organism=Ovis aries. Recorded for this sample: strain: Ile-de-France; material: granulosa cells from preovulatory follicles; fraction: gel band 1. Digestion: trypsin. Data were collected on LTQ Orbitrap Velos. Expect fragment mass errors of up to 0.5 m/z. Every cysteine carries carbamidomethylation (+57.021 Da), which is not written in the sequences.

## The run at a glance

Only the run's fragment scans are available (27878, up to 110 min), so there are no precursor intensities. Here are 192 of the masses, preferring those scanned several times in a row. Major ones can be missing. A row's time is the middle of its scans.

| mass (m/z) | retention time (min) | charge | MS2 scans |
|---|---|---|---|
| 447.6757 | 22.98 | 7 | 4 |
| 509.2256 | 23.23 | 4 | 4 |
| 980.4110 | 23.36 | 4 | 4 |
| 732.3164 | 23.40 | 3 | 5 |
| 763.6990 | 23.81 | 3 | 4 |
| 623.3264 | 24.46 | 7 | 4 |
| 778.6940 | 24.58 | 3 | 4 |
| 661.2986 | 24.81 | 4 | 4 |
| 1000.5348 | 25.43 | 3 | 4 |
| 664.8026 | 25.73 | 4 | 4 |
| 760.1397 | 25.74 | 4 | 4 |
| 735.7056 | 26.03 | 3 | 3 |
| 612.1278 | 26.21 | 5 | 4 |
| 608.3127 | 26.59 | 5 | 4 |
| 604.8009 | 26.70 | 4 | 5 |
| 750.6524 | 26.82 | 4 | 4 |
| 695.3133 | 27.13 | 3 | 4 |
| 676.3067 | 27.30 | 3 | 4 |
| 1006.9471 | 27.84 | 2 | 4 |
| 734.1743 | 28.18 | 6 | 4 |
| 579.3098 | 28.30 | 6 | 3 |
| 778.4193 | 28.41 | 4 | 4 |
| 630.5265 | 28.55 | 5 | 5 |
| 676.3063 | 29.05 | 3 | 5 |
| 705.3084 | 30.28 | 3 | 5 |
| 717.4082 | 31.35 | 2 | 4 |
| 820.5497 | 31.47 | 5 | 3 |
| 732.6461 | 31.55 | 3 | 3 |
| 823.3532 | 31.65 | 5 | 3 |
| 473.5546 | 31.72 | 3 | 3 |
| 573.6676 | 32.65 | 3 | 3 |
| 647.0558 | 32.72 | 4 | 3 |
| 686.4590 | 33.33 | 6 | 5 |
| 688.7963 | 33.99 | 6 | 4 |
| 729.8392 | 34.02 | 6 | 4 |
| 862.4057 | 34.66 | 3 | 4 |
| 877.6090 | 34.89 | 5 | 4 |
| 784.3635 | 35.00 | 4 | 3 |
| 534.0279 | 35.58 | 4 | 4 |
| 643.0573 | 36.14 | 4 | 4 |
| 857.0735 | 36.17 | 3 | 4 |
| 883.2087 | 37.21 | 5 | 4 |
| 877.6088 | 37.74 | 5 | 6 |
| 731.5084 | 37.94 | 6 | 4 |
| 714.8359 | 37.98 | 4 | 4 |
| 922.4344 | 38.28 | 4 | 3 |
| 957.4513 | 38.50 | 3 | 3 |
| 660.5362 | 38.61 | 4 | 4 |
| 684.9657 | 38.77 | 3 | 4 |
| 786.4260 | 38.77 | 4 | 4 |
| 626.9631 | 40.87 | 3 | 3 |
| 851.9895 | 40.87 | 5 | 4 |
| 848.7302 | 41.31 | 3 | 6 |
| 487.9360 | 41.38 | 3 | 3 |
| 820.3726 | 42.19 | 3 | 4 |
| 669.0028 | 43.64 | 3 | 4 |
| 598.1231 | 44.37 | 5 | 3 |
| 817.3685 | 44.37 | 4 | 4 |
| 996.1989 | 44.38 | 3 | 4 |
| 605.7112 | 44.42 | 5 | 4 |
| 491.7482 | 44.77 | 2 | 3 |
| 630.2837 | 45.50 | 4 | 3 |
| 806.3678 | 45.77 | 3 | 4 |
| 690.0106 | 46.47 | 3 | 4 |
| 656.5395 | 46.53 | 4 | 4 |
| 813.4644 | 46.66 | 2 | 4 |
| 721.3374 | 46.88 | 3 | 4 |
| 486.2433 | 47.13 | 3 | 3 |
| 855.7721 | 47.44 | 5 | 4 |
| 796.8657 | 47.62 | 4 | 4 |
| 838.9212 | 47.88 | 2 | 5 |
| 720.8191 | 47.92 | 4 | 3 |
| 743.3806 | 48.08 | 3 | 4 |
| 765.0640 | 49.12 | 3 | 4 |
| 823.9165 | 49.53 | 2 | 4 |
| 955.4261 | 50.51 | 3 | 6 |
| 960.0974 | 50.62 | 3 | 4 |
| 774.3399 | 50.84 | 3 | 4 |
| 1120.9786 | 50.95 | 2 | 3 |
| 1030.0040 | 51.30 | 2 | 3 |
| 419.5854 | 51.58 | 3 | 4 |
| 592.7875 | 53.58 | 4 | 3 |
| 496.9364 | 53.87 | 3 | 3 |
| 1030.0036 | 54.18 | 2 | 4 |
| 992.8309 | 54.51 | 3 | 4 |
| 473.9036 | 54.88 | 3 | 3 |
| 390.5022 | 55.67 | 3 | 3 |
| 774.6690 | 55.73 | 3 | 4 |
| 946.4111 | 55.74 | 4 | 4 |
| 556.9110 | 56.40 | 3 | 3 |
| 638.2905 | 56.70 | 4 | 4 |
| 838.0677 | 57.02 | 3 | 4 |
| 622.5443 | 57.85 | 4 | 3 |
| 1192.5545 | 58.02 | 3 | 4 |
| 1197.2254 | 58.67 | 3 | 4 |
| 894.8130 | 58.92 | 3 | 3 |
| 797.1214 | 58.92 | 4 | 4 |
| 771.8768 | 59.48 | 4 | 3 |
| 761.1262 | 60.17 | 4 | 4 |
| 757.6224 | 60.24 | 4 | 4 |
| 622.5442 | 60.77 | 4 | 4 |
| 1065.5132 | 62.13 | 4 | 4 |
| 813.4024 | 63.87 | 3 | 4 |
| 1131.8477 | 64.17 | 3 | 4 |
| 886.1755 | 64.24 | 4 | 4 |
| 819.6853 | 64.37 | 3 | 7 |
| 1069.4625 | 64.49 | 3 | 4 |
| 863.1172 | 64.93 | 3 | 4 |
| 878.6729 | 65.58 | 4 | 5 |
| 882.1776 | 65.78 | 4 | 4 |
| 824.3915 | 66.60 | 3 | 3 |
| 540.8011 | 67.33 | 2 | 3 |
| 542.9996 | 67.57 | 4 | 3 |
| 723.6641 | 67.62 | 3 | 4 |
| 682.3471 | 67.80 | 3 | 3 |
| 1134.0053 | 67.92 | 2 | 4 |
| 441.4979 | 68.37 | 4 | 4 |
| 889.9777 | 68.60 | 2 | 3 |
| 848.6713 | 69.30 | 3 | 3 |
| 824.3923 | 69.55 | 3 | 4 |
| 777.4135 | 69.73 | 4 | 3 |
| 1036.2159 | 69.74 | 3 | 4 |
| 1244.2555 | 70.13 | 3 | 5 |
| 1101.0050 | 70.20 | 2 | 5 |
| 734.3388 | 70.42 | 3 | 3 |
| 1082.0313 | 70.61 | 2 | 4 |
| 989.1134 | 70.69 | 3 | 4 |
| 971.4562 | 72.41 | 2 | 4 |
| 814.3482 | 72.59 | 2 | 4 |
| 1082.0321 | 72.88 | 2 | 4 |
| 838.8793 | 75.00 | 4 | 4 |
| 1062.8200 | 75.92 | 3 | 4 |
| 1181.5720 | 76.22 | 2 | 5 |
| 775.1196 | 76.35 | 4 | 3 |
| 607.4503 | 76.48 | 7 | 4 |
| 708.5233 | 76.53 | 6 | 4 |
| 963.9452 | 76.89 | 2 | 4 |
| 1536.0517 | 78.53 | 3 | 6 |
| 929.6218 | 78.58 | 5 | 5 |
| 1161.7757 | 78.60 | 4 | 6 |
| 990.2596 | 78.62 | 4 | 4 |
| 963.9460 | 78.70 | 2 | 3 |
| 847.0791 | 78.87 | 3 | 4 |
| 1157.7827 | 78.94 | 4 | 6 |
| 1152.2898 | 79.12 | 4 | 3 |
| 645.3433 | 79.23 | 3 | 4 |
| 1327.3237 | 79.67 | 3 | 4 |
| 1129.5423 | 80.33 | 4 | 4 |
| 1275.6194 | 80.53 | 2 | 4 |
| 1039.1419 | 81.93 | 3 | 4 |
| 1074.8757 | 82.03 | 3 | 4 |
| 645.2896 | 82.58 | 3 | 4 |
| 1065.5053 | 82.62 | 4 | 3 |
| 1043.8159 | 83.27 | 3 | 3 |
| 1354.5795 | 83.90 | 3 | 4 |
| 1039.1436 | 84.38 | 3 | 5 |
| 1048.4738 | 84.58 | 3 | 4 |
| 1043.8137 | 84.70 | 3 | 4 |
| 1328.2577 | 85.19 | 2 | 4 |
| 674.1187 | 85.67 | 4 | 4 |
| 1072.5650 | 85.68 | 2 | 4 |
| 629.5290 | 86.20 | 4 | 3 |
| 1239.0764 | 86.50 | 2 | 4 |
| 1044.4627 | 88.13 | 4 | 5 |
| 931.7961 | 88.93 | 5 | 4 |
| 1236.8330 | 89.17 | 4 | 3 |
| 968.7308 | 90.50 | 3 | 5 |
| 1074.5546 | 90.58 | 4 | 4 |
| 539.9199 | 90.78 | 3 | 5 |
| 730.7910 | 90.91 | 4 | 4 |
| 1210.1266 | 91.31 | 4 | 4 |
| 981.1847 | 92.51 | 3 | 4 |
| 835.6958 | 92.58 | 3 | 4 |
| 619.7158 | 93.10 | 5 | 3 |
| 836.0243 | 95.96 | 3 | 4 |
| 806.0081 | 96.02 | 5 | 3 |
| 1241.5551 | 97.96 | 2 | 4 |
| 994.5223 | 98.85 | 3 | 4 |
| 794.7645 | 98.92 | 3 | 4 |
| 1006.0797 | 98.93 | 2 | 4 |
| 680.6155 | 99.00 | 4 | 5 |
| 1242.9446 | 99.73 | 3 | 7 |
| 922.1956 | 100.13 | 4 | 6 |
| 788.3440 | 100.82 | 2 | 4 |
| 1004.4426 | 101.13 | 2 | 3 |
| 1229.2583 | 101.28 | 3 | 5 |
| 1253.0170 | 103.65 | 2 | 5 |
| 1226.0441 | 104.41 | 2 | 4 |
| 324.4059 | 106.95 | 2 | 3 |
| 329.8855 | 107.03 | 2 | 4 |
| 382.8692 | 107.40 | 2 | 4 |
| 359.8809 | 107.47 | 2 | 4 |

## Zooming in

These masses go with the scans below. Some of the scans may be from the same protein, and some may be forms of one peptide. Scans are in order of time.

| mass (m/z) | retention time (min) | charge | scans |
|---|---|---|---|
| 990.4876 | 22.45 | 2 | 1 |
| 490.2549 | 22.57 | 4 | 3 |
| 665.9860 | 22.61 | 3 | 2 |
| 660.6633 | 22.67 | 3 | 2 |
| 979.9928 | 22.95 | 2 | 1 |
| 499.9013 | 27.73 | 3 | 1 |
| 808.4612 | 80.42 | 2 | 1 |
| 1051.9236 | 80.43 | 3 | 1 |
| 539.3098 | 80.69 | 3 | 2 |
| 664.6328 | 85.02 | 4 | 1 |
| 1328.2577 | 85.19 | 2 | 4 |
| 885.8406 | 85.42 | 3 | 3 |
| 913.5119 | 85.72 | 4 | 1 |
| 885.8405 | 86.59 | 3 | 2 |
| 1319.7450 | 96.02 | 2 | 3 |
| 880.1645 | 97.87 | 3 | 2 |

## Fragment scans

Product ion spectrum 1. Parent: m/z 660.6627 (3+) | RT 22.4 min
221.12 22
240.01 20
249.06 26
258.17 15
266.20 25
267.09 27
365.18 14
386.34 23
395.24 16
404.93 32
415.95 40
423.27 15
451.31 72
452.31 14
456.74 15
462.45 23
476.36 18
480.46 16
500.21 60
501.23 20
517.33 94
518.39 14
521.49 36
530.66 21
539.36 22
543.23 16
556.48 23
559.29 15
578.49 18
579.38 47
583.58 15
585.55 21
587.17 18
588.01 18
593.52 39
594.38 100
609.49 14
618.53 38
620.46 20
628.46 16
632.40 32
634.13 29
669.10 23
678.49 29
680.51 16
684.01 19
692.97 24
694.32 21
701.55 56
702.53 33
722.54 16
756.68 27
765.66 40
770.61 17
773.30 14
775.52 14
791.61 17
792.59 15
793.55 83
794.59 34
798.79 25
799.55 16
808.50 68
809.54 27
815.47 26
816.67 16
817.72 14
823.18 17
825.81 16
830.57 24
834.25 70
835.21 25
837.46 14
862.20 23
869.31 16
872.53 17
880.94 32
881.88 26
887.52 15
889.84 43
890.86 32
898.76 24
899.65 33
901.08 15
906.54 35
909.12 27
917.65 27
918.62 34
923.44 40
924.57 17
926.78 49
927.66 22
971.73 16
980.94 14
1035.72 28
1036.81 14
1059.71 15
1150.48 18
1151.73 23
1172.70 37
Peak annotations:
- y9^2+, 594.38
- y4, 517.33
- b7, 793.55
- b4, 451.31
- y13^2+, 834.25
- y6, 808.50
- y11^2+, 701.55
- b5, 579.38
- y12^2+, 765.66
- y7, 923.44
- b10, 1172.70
- b8, 906.54
- b7 iso1, 794.59
- y6^2+, 404.93
- b6, 678.49
- b15^2+, 917.65
- y6 iso1, 809.54
- y14^2+, 898.76
- y7 iso1, 924.57
- y2-17, 258.17
- a4, 423.27
- b4 iso1, 452.31
- y4 iso1, 518.39
Proposed sequence: ALEHKVDLEDYKNQQK and a sodium ion in place of a proton (+21.982 Da), position not fixed by the fragments (0.90)
Source protein: Fibrinogen alpha chain (FGA, A0AC11E6W8)

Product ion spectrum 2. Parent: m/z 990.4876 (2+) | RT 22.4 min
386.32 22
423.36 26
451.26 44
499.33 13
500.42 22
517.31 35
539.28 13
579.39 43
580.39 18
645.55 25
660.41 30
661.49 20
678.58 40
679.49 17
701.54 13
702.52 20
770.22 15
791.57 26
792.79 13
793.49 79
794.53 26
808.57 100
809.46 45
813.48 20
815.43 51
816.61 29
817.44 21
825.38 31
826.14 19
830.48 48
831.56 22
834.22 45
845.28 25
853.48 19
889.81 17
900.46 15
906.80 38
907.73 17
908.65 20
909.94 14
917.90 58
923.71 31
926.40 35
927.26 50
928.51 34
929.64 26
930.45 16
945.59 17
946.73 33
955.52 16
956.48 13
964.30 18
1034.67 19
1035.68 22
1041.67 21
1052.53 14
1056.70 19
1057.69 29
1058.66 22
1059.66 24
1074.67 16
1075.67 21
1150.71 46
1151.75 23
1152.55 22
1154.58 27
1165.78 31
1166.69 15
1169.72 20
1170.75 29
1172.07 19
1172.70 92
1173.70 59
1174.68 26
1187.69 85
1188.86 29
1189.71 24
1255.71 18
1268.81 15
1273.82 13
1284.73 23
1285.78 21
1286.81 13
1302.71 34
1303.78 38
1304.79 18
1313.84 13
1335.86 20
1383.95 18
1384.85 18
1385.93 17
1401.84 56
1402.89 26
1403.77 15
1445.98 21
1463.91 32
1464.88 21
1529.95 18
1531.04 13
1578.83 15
Same neutral mass as scan 1, in a different charge state and at about the same time. Recurring here: scan 1's b7, b8, b10, y4, y6, y7, y11^2+ and y13^2+.
Peak annotations:
- y6, 808.57
- b10, 1172.70
- y9, 1187.69
- b7, 793.49
- b10 iso1, 1173.70
- y11, 1401.84
- y13^2+, 834.22
- y6 iso1, 809.46
- b4, 451.26
- b5, 579.39
- b6, 678.58
- b8, 906.80
- y4, 517.31
- y10, 1302.71
- b12, 1463.91
- y7, 923.71
- b6-18, 660.41
- b9, 1057.69
- y9 iso1, 1188.86
- b10-18, 1154.58
- b7 iso1, 794.53
- a4, 423.36
- y6-17, 791.57
- y11 iso1, 1402.89
- y5, 645.55
- y10-18, 1284.73
- y3-17, 386.32
- b9 iso1, 1058.66
- y4-17, 500.42
- b12 iso1, 1464.88
- y10-18 iso1, 1285.78
- b11, 1335.86
- y9-18, 1169.72
- b5 iso1, 580.39
- y12, 1529.95
- b8 iso1, 907.73
- b6 iso1, 679.49
- y8, 1074.67
- y4-18, 499.33
- y11^2+, 701.54
- y12 iso1, 1531.04
Proposed sequence: ALEHKVDLEDYKNQQK with a sodium ion in place of a proton (+21.982 Da) (unlocalised) (0.90)
Source protein: Fibrinogen alpha chain (FGA, A0AC11E6W8)

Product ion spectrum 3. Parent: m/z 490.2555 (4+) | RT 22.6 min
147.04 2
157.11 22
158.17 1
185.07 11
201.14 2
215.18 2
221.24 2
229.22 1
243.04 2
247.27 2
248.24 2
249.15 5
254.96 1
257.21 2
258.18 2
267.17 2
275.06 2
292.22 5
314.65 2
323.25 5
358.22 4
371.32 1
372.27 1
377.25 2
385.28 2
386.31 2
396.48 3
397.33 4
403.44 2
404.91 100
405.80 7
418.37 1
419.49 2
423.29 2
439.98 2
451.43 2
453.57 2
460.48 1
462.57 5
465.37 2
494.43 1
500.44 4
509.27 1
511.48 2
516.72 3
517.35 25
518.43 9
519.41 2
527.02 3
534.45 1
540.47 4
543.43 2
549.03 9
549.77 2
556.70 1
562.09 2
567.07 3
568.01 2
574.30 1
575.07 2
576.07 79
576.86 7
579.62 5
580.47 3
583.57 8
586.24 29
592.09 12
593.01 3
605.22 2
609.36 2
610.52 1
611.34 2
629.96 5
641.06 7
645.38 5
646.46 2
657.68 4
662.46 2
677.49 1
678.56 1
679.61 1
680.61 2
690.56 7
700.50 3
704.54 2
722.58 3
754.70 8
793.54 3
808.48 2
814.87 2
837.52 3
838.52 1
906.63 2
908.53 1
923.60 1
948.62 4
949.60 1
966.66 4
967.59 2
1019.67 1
Against scan 2, this peptide measures about 21.97 Da lighter. Recurring here: that scan's b4, b7, y4 and y5. Shifted by that mass, divided by the ion's charge: scan 2's y11^2+ to 690.56.
Peak annotations:
- y6^2+, 404.91
- b10^2+, 576.07
- y14-18^3+, 586.24
- y4, 517.35
- a2, 157.11
- y14^3+, 592.09
- b2, 185.07
- y13^3+, 549.03
- y9^2+, 583.57
- y10^2+, 641.06
- y11^2+, 690.56
- y5, 645.38
- y8^2+, 527.02
- b7, 793.54
- y2-17, 258.18
- b4, 451.43
- y1, 147.04
- y5 iso1, 646.46
Proposed sequence: ALEHKVDLEDYKNQQK (0.99)
Source protein: Fibrinogen alpha chain (FGA, A0AC11E6W8)

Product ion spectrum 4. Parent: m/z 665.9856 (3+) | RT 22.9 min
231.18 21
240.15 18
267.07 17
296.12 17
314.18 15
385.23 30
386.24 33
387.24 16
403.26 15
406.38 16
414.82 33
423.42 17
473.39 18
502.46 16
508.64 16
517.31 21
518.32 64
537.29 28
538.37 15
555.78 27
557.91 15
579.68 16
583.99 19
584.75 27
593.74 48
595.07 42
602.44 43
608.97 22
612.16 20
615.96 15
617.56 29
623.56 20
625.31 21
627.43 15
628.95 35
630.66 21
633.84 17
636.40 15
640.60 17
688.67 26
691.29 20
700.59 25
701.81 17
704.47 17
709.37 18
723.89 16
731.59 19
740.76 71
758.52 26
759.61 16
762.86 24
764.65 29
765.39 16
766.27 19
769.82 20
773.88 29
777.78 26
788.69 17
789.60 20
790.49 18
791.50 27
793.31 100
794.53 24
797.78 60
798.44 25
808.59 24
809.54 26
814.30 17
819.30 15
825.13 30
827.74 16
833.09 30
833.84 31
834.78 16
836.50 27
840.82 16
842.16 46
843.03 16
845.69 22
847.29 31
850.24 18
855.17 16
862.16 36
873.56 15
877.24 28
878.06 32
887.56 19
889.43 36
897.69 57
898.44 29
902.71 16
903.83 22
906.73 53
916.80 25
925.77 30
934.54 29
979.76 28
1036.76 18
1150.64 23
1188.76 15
Compared with scan 3, this peptide measures about 37.94 Da heavier. Recurring here: that scan's b7 and y4. Shifted by that mass, divided by the ion's charge: scan 3's b10^2+ to 595.07, y9^2+ to 602.44, y11^2+ to 709.37.
Peak annotations:
- b7, 793.31
- b12^2+, 740.76
- b9^2+, 518.32
- b13^2+, 797.78
- y14^2+, 906.73
- y13^2+, 842.16
- y9^2+, 602.44
- b10^2+, 595.07
- y3-18, 385.23
- y6, 808.59
- y4, 517.31
- y11^2+, 709.37
- b3-18, 296.12
- y3, 403.26
- b3, 314.18
Proposed sequence: ALEHKVDLEDYKNQQK plus a calcium ion in place of two protons (+37.947 Da), site not determined (0.90)
Source protein: Fibrinogen alpha chain (FGA, A0AC11E6W8)

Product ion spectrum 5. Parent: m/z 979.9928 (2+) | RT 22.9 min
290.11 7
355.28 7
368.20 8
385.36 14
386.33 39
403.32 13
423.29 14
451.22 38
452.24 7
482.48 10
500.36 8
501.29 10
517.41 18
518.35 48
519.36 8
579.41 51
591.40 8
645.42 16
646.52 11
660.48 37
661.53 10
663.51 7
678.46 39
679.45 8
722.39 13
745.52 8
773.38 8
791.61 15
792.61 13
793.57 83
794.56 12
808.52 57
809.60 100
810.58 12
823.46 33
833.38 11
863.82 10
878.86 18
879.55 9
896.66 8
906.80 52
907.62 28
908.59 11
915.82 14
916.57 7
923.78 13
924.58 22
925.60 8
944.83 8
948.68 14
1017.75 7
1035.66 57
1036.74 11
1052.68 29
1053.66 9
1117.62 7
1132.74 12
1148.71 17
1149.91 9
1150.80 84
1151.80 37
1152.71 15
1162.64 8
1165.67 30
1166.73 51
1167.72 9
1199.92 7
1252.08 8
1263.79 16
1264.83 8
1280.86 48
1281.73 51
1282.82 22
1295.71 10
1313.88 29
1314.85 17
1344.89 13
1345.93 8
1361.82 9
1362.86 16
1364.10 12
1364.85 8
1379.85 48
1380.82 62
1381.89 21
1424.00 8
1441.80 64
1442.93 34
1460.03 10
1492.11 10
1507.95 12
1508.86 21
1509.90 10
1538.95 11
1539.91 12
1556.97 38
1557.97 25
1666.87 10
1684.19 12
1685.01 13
Relative to scan 2, the neutral mass is about 20.99 Da lighter. The peaks in common include scan 2's b4, b5, b6 and b7. Moved by the same mass: scan 2's y8 to 1053.66, y9 to 1166.73, y10 to 1281.73, y11 to 1380.82, y12 to 1508.86.
Peak annotations:
- y6, 809.60
- b10, 1150.80
- b7, 793.57
- b12, 1441.80
- y11, 1380.82
- b9, 1035.66
- b5, 579.41
- y9, 1166.73
- y10, 1281.73
- y4, 518.35
- y3-17, 386.33
- b6, 678.46
- b13, 1556.97
- b4, 451.22
- b6-18, 660.48
- b10 iso1, 1151.80
- b12 iso1, 1442.93
- y13^2+, 823.46
- b11, 1313.88
- b13 iso1, 1557.97
- y7, 924.58
- y10 iso1, 1282.82
- y12, 1508.86
- y11 iso1, 1381.89
- y9-18, 1148.71
- b11 iso1, 1314.85
- y6-18, 791.61
- a4, 423.29
- y3-18, 385.36
- y3, 403.32
- y6 iso1, 810.58
- b10-18, 1132.74
- b7 iso1, 794.56
- b13-17, 1539.91
- b13-18, 1538.95
- b9 iso1, 1036.74
- y5, 646.52
- b14-18, 1666.87
- y12 iso1, 1509.90
- b11-18, 1295.71
- y9 iso1, 1167.72
- y8, 1053.66
- y4-18, 500.36
- y4 iso1, 519.36
- y7 iso1, 925.60
- b6 iso1, 679.45
- y15^2+, 944.83
- b4 iso1, 452.24
- b9-18, 1017.75
Proposed sequence: ALEHKVDLEDYKN(+0.98)QQK (0.90)
Source protein: Fibrinogen alpha chain (FGA, A0AC11E6W8)

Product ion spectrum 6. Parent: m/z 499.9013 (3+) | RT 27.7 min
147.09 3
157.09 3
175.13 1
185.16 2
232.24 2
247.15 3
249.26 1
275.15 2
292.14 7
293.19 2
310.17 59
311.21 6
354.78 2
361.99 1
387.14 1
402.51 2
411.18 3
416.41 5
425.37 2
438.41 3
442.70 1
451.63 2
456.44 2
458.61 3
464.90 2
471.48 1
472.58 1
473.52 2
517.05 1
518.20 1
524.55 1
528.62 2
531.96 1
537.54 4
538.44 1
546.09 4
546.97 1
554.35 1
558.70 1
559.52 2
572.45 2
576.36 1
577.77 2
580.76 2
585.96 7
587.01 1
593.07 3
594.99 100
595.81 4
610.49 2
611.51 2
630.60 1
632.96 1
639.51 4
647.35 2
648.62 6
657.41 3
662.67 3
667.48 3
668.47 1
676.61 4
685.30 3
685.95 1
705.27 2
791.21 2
Peak annotations: nothing assigned
Proposed sequence: unknown

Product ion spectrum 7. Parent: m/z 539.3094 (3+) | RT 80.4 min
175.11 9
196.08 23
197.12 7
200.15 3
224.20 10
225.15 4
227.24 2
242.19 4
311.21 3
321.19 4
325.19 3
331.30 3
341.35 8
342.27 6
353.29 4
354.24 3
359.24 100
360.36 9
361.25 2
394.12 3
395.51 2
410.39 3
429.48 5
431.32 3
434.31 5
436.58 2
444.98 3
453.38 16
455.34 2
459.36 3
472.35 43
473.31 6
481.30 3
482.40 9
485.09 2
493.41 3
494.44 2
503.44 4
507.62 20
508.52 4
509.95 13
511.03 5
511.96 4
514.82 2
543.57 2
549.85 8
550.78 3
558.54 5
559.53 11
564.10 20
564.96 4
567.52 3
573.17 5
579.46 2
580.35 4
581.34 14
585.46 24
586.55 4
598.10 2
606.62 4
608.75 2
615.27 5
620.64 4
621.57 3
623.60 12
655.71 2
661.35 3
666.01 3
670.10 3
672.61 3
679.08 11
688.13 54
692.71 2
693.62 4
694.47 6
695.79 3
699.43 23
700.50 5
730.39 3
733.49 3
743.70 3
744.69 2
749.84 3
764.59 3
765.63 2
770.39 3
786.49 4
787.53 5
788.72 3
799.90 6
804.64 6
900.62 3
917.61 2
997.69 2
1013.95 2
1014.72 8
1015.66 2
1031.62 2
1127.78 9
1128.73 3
Peak annotations: nothing assigned
Proposed sequence: unidentified

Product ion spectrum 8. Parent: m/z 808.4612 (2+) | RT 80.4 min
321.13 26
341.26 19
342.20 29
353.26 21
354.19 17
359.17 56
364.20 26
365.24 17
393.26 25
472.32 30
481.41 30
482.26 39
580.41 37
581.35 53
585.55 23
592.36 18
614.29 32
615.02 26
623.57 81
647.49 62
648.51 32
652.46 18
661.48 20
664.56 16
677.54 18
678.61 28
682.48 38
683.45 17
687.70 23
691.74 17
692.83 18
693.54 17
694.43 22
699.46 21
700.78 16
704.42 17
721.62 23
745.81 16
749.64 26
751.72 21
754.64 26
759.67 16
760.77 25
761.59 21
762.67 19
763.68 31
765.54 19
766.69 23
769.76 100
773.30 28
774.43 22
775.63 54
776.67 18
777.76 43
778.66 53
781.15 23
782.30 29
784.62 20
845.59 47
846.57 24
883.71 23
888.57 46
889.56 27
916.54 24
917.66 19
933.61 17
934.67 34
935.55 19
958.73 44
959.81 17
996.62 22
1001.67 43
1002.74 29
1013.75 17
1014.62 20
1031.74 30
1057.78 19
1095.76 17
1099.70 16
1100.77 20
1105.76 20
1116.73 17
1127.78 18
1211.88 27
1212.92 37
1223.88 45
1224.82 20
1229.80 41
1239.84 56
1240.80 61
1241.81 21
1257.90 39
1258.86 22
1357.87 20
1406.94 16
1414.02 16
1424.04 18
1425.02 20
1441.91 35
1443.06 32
Peak annotations:
- b11-18, 1239.84
- y3, 359.17
- y11, 1223.88
- b11, 1257.90
- b13, 1441.91
- b13 iso1, 1443.06
- y4, 472.32
- b9, 1031.74
- b3, 393.26
- y5, 585.55
- y8, 883.71
- b11 iso1, 1258.86
- y9, 996.62
- y6, 699.46
- y12-17, 1357.87
- b9-17, 1014.62
- y11 iso1, 1224.82
- y3-18, 341.26
- a5, 592.36
- b10-17, 1127.78
- y10, 1095.76
Proposed sequence: QLEQVIAINLLPSR with a sodium ion in place of a proton (+21.982 Da); the site is not settled (0.90)
Source protein: Fibrinogen alpha chain (FGA, A0AC11E6W8)

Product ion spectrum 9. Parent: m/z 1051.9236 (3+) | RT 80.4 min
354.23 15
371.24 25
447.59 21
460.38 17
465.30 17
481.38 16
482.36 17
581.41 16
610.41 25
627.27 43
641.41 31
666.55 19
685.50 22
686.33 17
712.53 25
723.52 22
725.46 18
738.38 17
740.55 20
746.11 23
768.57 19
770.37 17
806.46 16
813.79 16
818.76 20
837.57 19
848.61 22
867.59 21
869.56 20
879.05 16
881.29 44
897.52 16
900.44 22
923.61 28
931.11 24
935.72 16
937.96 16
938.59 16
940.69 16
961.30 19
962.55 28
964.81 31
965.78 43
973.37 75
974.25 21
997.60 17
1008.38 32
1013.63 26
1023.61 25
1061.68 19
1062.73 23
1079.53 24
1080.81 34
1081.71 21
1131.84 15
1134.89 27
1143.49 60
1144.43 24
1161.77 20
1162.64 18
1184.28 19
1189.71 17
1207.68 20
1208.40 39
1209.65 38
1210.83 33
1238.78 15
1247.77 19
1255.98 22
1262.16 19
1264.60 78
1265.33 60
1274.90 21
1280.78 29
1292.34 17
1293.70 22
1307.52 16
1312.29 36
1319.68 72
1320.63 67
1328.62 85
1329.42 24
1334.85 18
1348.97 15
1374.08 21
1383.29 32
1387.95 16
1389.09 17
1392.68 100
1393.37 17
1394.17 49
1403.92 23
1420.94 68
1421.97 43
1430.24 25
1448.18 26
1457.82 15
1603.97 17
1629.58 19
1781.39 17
Peak annotations:
- y24^2+, 1392.68
- y23^2+, 1328.62
- y22^2+, 1264.60
- y17^2+, 973.37
- y12, 1420.94
- y20^2+, 1143.49
- b12, 1394.17
- y15^2+, 881.29
- b5, 627.27
- y12 iso1, 1421.97
- y8, 965.78
- y9, 1080.81
- b11, 1280.78
- b25^2+, 1448.18
- b5-17, 610.41
- b3, 371.24
- y19^2+, 1079.53
- y12-17, 1403.92
- y9-18, 1062.73
- b6-17, 723.52
- b15^2+, 867.59
- y9 iso1, 1081.71
- b7, 869.56
- b6, 740.55
- b4-17, 482.36
- y4, 460.38
- b8, 997.60
- y16^2+, 937.96
- b4-18, 481.38
- b3-17, 354.23
Proposed sequence: NQQKQLEQVIAINLLPSRDTQYLSLIK (0.99)
Source protein: Fibrinogen alpha chain (FGA, A0AC11E6W8)

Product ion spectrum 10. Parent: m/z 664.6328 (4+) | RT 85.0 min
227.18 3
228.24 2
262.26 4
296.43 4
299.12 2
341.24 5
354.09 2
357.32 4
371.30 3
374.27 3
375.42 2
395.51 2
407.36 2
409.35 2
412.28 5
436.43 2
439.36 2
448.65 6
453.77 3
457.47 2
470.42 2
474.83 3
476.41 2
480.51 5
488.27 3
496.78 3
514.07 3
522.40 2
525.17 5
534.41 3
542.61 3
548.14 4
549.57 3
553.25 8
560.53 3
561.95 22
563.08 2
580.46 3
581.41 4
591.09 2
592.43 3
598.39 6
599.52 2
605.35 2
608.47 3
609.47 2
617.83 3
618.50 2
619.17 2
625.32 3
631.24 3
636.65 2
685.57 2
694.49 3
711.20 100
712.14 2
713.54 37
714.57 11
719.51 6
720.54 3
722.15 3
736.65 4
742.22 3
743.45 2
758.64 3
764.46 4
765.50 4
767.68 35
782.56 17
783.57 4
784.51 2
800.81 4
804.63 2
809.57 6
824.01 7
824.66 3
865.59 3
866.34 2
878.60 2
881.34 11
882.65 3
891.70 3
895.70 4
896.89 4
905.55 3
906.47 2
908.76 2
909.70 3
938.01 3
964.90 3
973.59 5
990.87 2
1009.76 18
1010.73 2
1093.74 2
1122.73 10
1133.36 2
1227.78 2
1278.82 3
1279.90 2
Against scan 9, the neutral mass is about 498.25 Da lighter. The peaks in common include scan 9's y15^2+. Moved by the same mass: that scan's b7 to 371.30 (b3 here), b11 to 782.56 (b7 here), b12 to 895.70 (b8 here).
Peak annotations:
- y12^2+, 711.20
- y13^2+, 767.68
- b10^2+, 561.95
- b9, 1009.76
- b7, 782.56
- y15^2+, 881.34
- b10, 1122.73
- b5, 598.39
- y6, 736.65
- b7 iso1, 783.57
- b8, 895.70
- b3, 371.30
- b5-18, 580.46
- b5 iso1, 599.52
- b9 iso1, 1010.73
Proposed sequence: QLEQVIAINLLPSRDTQYLSLIK (0.99)
Source protein: Fibrinogen alpha chain (FGA, A0AC11E6W8)

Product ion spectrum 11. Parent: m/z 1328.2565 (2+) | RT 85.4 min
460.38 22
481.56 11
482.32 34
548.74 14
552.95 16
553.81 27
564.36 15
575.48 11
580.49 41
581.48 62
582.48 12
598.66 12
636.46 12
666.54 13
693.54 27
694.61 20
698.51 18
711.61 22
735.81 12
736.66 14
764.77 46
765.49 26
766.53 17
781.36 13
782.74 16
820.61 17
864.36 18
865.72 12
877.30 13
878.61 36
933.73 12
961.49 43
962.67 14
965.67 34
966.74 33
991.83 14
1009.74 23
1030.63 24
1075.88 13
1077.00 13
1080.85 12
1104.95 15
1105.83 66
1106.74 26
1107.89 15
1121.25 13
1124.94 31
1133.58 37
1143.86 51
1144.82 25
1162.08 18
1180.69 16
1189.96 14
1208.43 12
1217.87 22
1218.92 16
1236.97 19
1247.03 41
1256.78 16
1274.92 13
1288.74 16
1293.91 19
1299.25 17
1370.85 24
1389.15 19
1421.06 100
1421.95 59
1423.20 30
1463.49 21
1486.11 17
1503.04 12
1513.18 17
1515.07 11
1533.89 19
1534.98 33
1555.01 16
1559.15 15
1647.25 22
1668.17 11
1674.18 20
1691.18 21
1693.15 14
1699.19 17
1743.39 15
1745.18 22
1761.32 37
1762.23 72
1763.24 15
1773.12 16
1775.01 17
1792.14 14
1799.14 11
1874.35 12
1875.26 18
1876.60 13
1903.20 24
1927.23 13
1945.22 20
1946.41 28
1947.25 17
The same neutral mass as scan 10, in a different charge state and at about the same time. Recurring here: that scan's b5, b7, b9 and y6.
Peak annotations:
- y12, 1421.06
- b10-17, 1105.83
- b5-17, 581.48
- y12 iso1, 1421.95
- b7-18, 764.77
- b5-18, 580.49
- y15, 1761.32
- b8-17, 878.61
- y8, 965.67
- b4-17, 482.32
- y17 iso1, 1946.41
- b6-18, 693.54
- b7-17, 765.49
- b10-17 iso1, 1106.74
- b17-17, 1903.20
- b9, 1009.74
- y4, 460.38
- y14, 1647.25
- b11-18, 1217.87
- b6, 711.61
- b15, 1691.18
- b15-17, 1674.18
- y17, 1945.22
- y10, 1236.97
- y13, 1533.89
- b7, 782.74
- b11-18 iso1, 1218.92
- b10-18, 1104.95
- b14-17, 1559.15
- b16, 1792.14
- y6, 736.66
- b9-18, 991.83
- b5, 598.66
- y9, 1080.85
- y16, 1874.35
- b5-17 iso1, 582.48
- b4-18, 481.56
Proposed sequence: QLEQVIAINLLPSRDTQYLSLIK (0.99)
Source protein: Fibrinogen alpha chain (FGA, A0AC11E6W8)

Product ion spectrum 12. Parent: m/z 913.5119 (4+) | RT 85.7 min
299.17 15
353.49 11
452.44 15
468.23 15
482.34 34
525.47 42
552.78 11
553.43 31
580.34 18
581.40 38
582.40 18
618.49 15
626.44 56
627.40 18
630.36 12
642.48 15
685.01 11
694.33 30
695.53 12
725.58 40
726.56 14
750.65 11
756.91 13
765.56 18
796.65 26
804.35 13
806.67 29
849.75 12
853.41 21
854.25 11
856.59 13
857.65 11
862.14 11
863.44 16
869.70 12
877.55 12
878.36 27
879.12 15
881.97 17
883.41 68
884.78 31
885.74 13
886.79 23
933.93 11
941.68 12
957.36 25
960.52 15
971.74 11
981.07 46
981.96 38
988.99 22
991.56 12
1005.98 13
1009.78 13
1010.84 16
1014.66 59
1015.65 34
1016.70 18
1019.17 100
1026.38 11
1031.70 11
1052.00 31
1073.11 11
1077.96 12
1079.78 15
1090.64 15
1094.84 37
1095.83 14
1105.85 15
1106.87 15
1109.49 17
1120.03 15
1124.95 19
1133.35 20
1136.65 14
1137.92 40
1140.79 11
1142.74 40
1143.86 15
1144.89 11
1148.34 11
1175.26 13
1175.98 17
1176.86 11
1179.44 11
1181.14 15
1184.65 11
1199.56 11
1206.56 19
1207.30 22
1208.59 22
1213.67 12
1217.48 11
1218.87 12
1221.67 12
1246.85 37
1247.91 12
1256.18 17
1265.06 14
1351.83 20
Peak annotations:
- y9, 883.41
- y10, 1014.66
- y6, 626.44
- y18^2+ or y27^3+, 981.07
- y5, 525.47
- y11, 1142.74
- y7, 725.58
- b5-17, 581.40
- y10 iso1, 1015.65
- b4-17, 482.34
- y29^3+, 1052.00
- y8, 796.65
- y6 iso1, 627.40
- b5-17 iso1, 582.40
- b7-17, 765.56
- y11 iso1, 1143.86
- y7 iso1, 726.56
Proposed sequence: QLEQVIAINLLPSRDTQYLSLIKMSAVTGPVPR (0.99)
Source protein: Fibrinogen alpha chain (FGA, A0AC11E6W8)

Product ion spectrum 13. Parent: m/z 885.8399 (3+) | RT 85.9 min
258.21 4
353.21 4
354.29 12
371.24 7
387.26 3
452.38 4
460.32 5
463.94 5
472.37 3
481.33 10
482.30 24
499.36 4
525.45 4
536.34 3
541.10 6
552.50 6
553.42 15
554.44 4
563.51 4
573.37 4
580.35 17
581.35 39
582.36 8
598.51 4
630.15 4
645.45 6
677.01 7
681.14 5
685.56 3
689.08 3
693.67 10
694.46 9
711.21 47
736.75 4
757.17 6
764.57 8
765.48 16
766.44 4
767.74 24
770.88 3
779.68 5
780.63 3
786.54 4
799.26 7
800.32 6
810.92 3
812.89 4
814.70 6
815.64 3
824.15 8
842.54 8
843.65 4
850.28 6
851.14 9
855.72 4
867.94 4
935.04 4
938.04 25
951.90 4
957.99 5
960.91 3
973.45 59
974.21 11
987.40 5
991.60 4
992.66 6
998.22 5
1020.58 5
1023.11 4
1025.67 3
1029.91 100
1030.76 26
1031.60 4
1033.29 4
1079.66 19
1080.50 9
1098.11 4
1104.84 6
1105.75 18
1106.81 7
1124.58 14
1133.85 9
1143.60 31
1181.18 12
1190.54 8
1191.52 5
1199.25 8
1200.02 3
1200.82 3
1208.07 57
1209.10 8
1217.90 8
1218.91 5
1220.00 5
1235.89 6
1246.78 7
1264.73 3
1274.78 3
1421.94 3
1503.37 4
Against scan 9, this peptide measures about 498.25 Da lighter. Shared peaks include scan 9's y4, y16^2+, y17^2+ and y20^2+. Moved by the same mass: that scan's b7 to 371.24 (b3 here), b8 to 499.36 (b4 here).
Peak annotations:
- y18^2+, 1029.91
- y17^2+, 973.45
- y21^2+, 1208.07
- y12^2+ or b6, 711.21
- b5-17, 581.35
- y20^2+, 1143.60
- y16^2+, 938.04
- y13^2+, 767.74
- b4-17, 482.30
- b10-17, 1105.75
- b5-18, 580.35
- b7-17, 765.48
- b3-17, 354.29
- b4-18, 481.33
- y14^2+, 824.15
- b5-17 iso1, 582.36
- b10-17 iso1, 1106.81
- b3, 371.24
- b11, 1235.89
- y4, 460.32
- b3-18, 353.21
- b4, 499.36
- b7-17 iso1, 766.44
- y5, 573.37
- b9-18, 991.60
Proposed sequence: QLEQVIAINLLPSRDTQYLSLIK (0.99)
Source protein: Fibrinogen alpha chain (FGA, A0AC11E6W8)

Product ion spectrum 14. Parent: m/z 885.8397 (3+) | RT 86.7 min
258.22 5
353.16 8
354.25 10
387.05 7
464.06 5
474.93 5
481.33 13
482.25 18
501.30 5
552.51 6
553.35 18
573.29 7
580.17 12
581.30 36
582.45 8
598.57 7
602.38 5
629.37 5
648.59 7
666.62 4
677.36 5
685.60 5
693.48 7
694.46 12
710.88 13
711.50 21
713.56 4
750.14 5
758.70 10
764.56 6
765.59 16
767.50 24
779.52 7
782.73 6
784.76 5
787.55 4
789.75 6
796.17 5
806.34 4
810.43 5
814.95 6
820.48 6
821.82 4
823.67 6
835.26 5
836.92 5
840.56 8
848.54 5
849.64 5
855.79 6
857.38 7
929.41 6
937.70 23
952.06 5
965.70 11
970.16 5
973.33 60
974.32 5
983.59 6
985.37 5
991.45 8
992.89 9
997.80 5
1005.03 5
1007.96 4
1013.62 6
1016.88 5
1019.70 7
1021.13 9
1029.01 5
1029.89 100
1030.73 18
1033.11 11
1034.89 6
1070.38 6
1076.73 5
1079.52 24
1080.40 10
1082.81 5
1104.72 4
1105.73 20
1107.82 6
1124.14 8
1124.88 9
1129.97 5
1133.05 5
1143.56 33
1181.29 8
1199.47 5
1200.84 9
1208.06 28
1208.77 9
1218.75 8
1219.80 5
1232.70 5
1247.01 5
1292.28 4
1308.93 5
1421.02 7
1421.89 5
Same precursor as scan 13. Recurring here: scan 13's y13^2+, y16^2+, y17^2+, y18^2+, y20^2+ and y21^2+.
Peak annotations:
- y18^2+, 1029.89
- y17^2+, 973.33
- b5-17, 581.30
- y20^2+, 1143.56
- y21^2+, 1208.06
- y19^2+, 1079.52
- y13^2+, 767.50
- y16^2+, 937.70
- b6, 711.50
- b10-17, 1105.73
- b4-17, 482.25
- b7-17, 765.59
- b4-18, 481.33
- y12^2+ or b13^2+, 710.88
- b6-17, 694.46
- b18-18^2+, 1033.11
- y8, 965.70
- y13-18^2+, 758.70
- b3-17, 354.25
- b5-17 iso1, 582.45
- y10-18 or b11-17, 1218.75
- b6-18, 693.48
- b10-18, 1104.72
Proposed sequence: QLEQVIAINLLPSRDTQYLSLIK (0.99)
Source protein: Fibrinogen alpha chain (FGA, A0AC11E6W8)

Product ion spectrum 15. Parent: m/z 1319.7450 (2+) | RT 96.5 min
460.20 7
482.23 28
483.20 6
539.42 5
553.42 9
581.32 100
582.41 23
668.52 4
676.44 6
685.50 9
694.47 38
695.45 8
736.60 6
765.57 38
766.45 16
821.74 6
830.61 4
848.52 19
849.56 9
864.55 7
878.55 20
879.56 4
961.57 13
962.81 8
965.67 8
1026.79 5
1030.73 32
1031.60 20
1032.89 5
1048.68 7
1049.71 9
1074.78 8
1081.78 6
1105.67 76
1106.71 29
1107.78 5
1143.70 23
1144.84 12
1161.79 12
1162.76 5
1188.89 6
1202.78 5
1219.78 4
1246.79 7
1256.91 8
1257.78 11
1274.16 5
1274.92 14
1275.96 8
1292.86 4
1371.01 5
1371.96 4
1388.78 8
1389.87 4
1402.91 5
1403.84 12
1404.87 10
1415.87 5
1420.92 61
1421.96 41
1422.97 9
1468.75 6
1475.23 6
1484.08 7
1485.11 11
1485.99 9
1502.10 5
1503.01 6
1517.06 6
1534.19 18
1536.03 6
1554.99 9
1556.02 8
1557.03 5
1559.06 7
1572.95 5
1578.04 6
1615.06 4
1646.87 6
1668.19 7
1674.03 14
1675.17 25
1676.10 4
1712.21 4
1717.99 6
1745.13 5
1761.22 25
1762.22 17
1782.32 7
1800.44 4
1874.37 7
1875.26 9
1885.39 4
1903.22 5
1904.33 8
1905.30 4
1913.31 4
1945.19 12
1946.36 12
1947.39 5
Against scan 11, this peptide measures about 17.02 Da lighter. The peaks in common include that scan's y6, y8, y12, y13, y15 and y17. Moved by the same mass: that scan's b5 to 581.32, b6 to 694.47, b7 to 765.57, b15 to 1674.03.
Peak annotations:
- b5, 581.32
- b10, 1105.67
- y12, 1420.92
- y12 iso1, 1421.96
- b7, 765.57
- b6, 694.47
- b10 iso1, 1106.71
- b4, 482.23
- y15, 1761.22
- b5 iso1, 582.41
- b8, 878.55
- y13, 1534.19
- y15 iso1, 1762.22
- b7 iso1, 766.45
- b15, 1674.03
- y12-17, 1403.84
- y17 iso1, 1946.36
- y17, 1945.19
- y12-17 iso1, 1404.87
- a5, 553.42
- b6 iso1, 695.45
- y8, 965.67
- y7, 864.55
- b14, 1559.06
- b4 iso1, 483.20
- y6, 736.60
- b6-18, 676.44
- y13-17, 1517.06
- b17, 1903.22
- b8 iso1, 879.56
- y10-17, 1219.78
Proposed sequence: (-17.03)-QLEQVIAINLLPSRDTQYLSLIK (0.99)
Source protein: Fibrinogen alpha chain (FGA, A0AC11E6W8)

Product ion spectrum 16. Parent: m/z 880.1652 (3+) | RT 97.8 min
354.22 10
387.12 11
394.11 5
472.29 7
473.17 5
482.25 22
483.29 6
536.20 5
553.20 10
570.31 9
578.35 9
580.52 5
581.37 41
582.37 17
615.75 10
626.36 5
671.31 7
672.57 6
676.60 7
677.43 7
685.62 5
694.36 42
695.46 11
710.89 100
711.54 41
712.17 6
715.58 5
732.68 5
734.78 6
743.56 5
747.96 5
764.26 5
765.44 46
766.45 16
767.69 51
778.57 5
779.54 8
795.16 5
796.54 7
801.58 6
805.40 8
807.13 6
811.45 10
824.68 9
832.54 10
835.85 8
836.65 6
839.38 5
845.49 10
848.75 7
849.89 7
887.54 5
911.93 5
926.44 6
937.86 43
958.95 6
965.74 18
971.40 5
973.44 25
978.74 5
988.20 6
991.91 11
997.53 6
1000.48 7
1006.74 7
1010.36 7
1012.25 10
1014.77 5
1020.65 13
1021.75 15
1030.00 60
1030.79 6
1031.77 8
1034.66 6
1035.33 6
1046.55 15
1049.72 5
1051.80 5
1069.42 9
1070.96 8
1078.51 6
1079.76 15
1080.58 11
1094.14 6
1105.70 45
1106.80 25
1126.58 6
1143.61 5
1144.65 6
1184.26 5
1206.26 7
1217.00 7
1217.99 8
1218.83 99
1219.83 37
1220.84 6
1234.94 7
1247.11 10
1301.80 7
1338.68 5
The same neutral mass as scan 15, at another charge. Shared peaks include that scan's b4, b5, b6, b7, b10 and y8.
Peak annotations:
- y12^2+, 710.89
- b11, 1218.83
- y18^2+, 1030.00
- y13^2+, 767.69
- b7, 765.44
- b10, 1105.70
- y16^2+, 937.86
- b6, 694.36
- b5, 581.37
- b11 iso1, 1219.83
- y17^2+, 973.44
- b10 iso1, 1106.80
- b4, 482.25
- y8, 965.74
- b5 iso1, 582.37
- b7 iso1, 766.45
- y18-18^2+, 1020.65
- b6 iso1, 695.46
- b3, 354.22
- b22^2+, 1247.11
- b6-17, 677.43
Proposed sequence: (-17.03)-QLEQVIAINLLPSRDTQYLSLIK (0.99)
Source protein: Fibrinogen alpha chain (FGA, A0AC11E6W8)

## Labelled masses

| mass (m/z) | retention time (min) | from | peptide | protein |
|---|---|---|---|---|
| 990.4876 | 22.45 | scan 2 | ALEHKVDLEDYKNQQK plus a sodium ion in place of a proton (+21.982 Da), site not determined | FGA |
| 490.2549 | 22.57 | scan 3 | ALEHKVDLEDYKNQQK | FGA |
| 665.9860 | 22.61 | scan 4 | ALEHKVDLEDYKNQQK with a calcium ion in place of two protons (+37.947 Da); the site is not settled | FGA |
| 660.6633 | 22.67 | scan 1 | ALEHKVDLEDYKNQQK with a sodium ion in place of a proton (+21.982 Da); the site is not settled | FGA |
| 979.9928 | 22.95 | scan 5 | ALEHKVDLEDYKN(+0.98)QQK | FGA |
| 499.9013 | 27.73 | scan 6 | unlabelled | - |
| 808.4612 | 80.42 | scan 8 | QLEQVIAINLLPSR with a sodium ion in place of a proton (+21.982 Da); the site is not settled | FGA |
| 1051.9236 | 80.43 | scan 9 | NQQKQLEQVIAINLLPSRDTQYLSLIK | FGA |
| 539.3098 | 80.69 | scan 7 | unlabelled | - |
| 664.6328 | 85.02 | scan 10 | QLEQVIAINLLPSRDTQYLSLIK | FGA |
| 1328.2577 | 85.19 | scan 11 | QLEQVIAINLLPSRDTQYLSLIK | FGA |
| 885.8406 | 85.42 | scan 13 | QLEQVIAINLLPSRDTQYLSLIK | FGA |
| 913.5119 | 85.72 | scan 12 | QLEQVIAINLLPSRDTQYLSLIKMSAVTGPVPR | FGA |
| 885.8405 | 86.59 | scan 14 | QLEQVIAINLLPSRDTQYLSLIK | FGA |
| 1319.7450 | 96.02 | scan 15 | (-17.03)-QLEQVIAINLLPSRDTQYLSLIK | FGA |
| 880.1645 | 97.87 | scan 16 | (-17.03)-QLEQVIAINLLPSRDTQYLSLIK | FGA |

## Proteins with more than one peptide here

- Scans 1, 2, 3, 4, 5, 8, 9, 10, 11, 12, 13, 14, 15 and 16: 5 peptides of Fibrinogen alpha chain (FGA, A0AC11E6W8). These scans cover residues 216-264 of its 864 residues.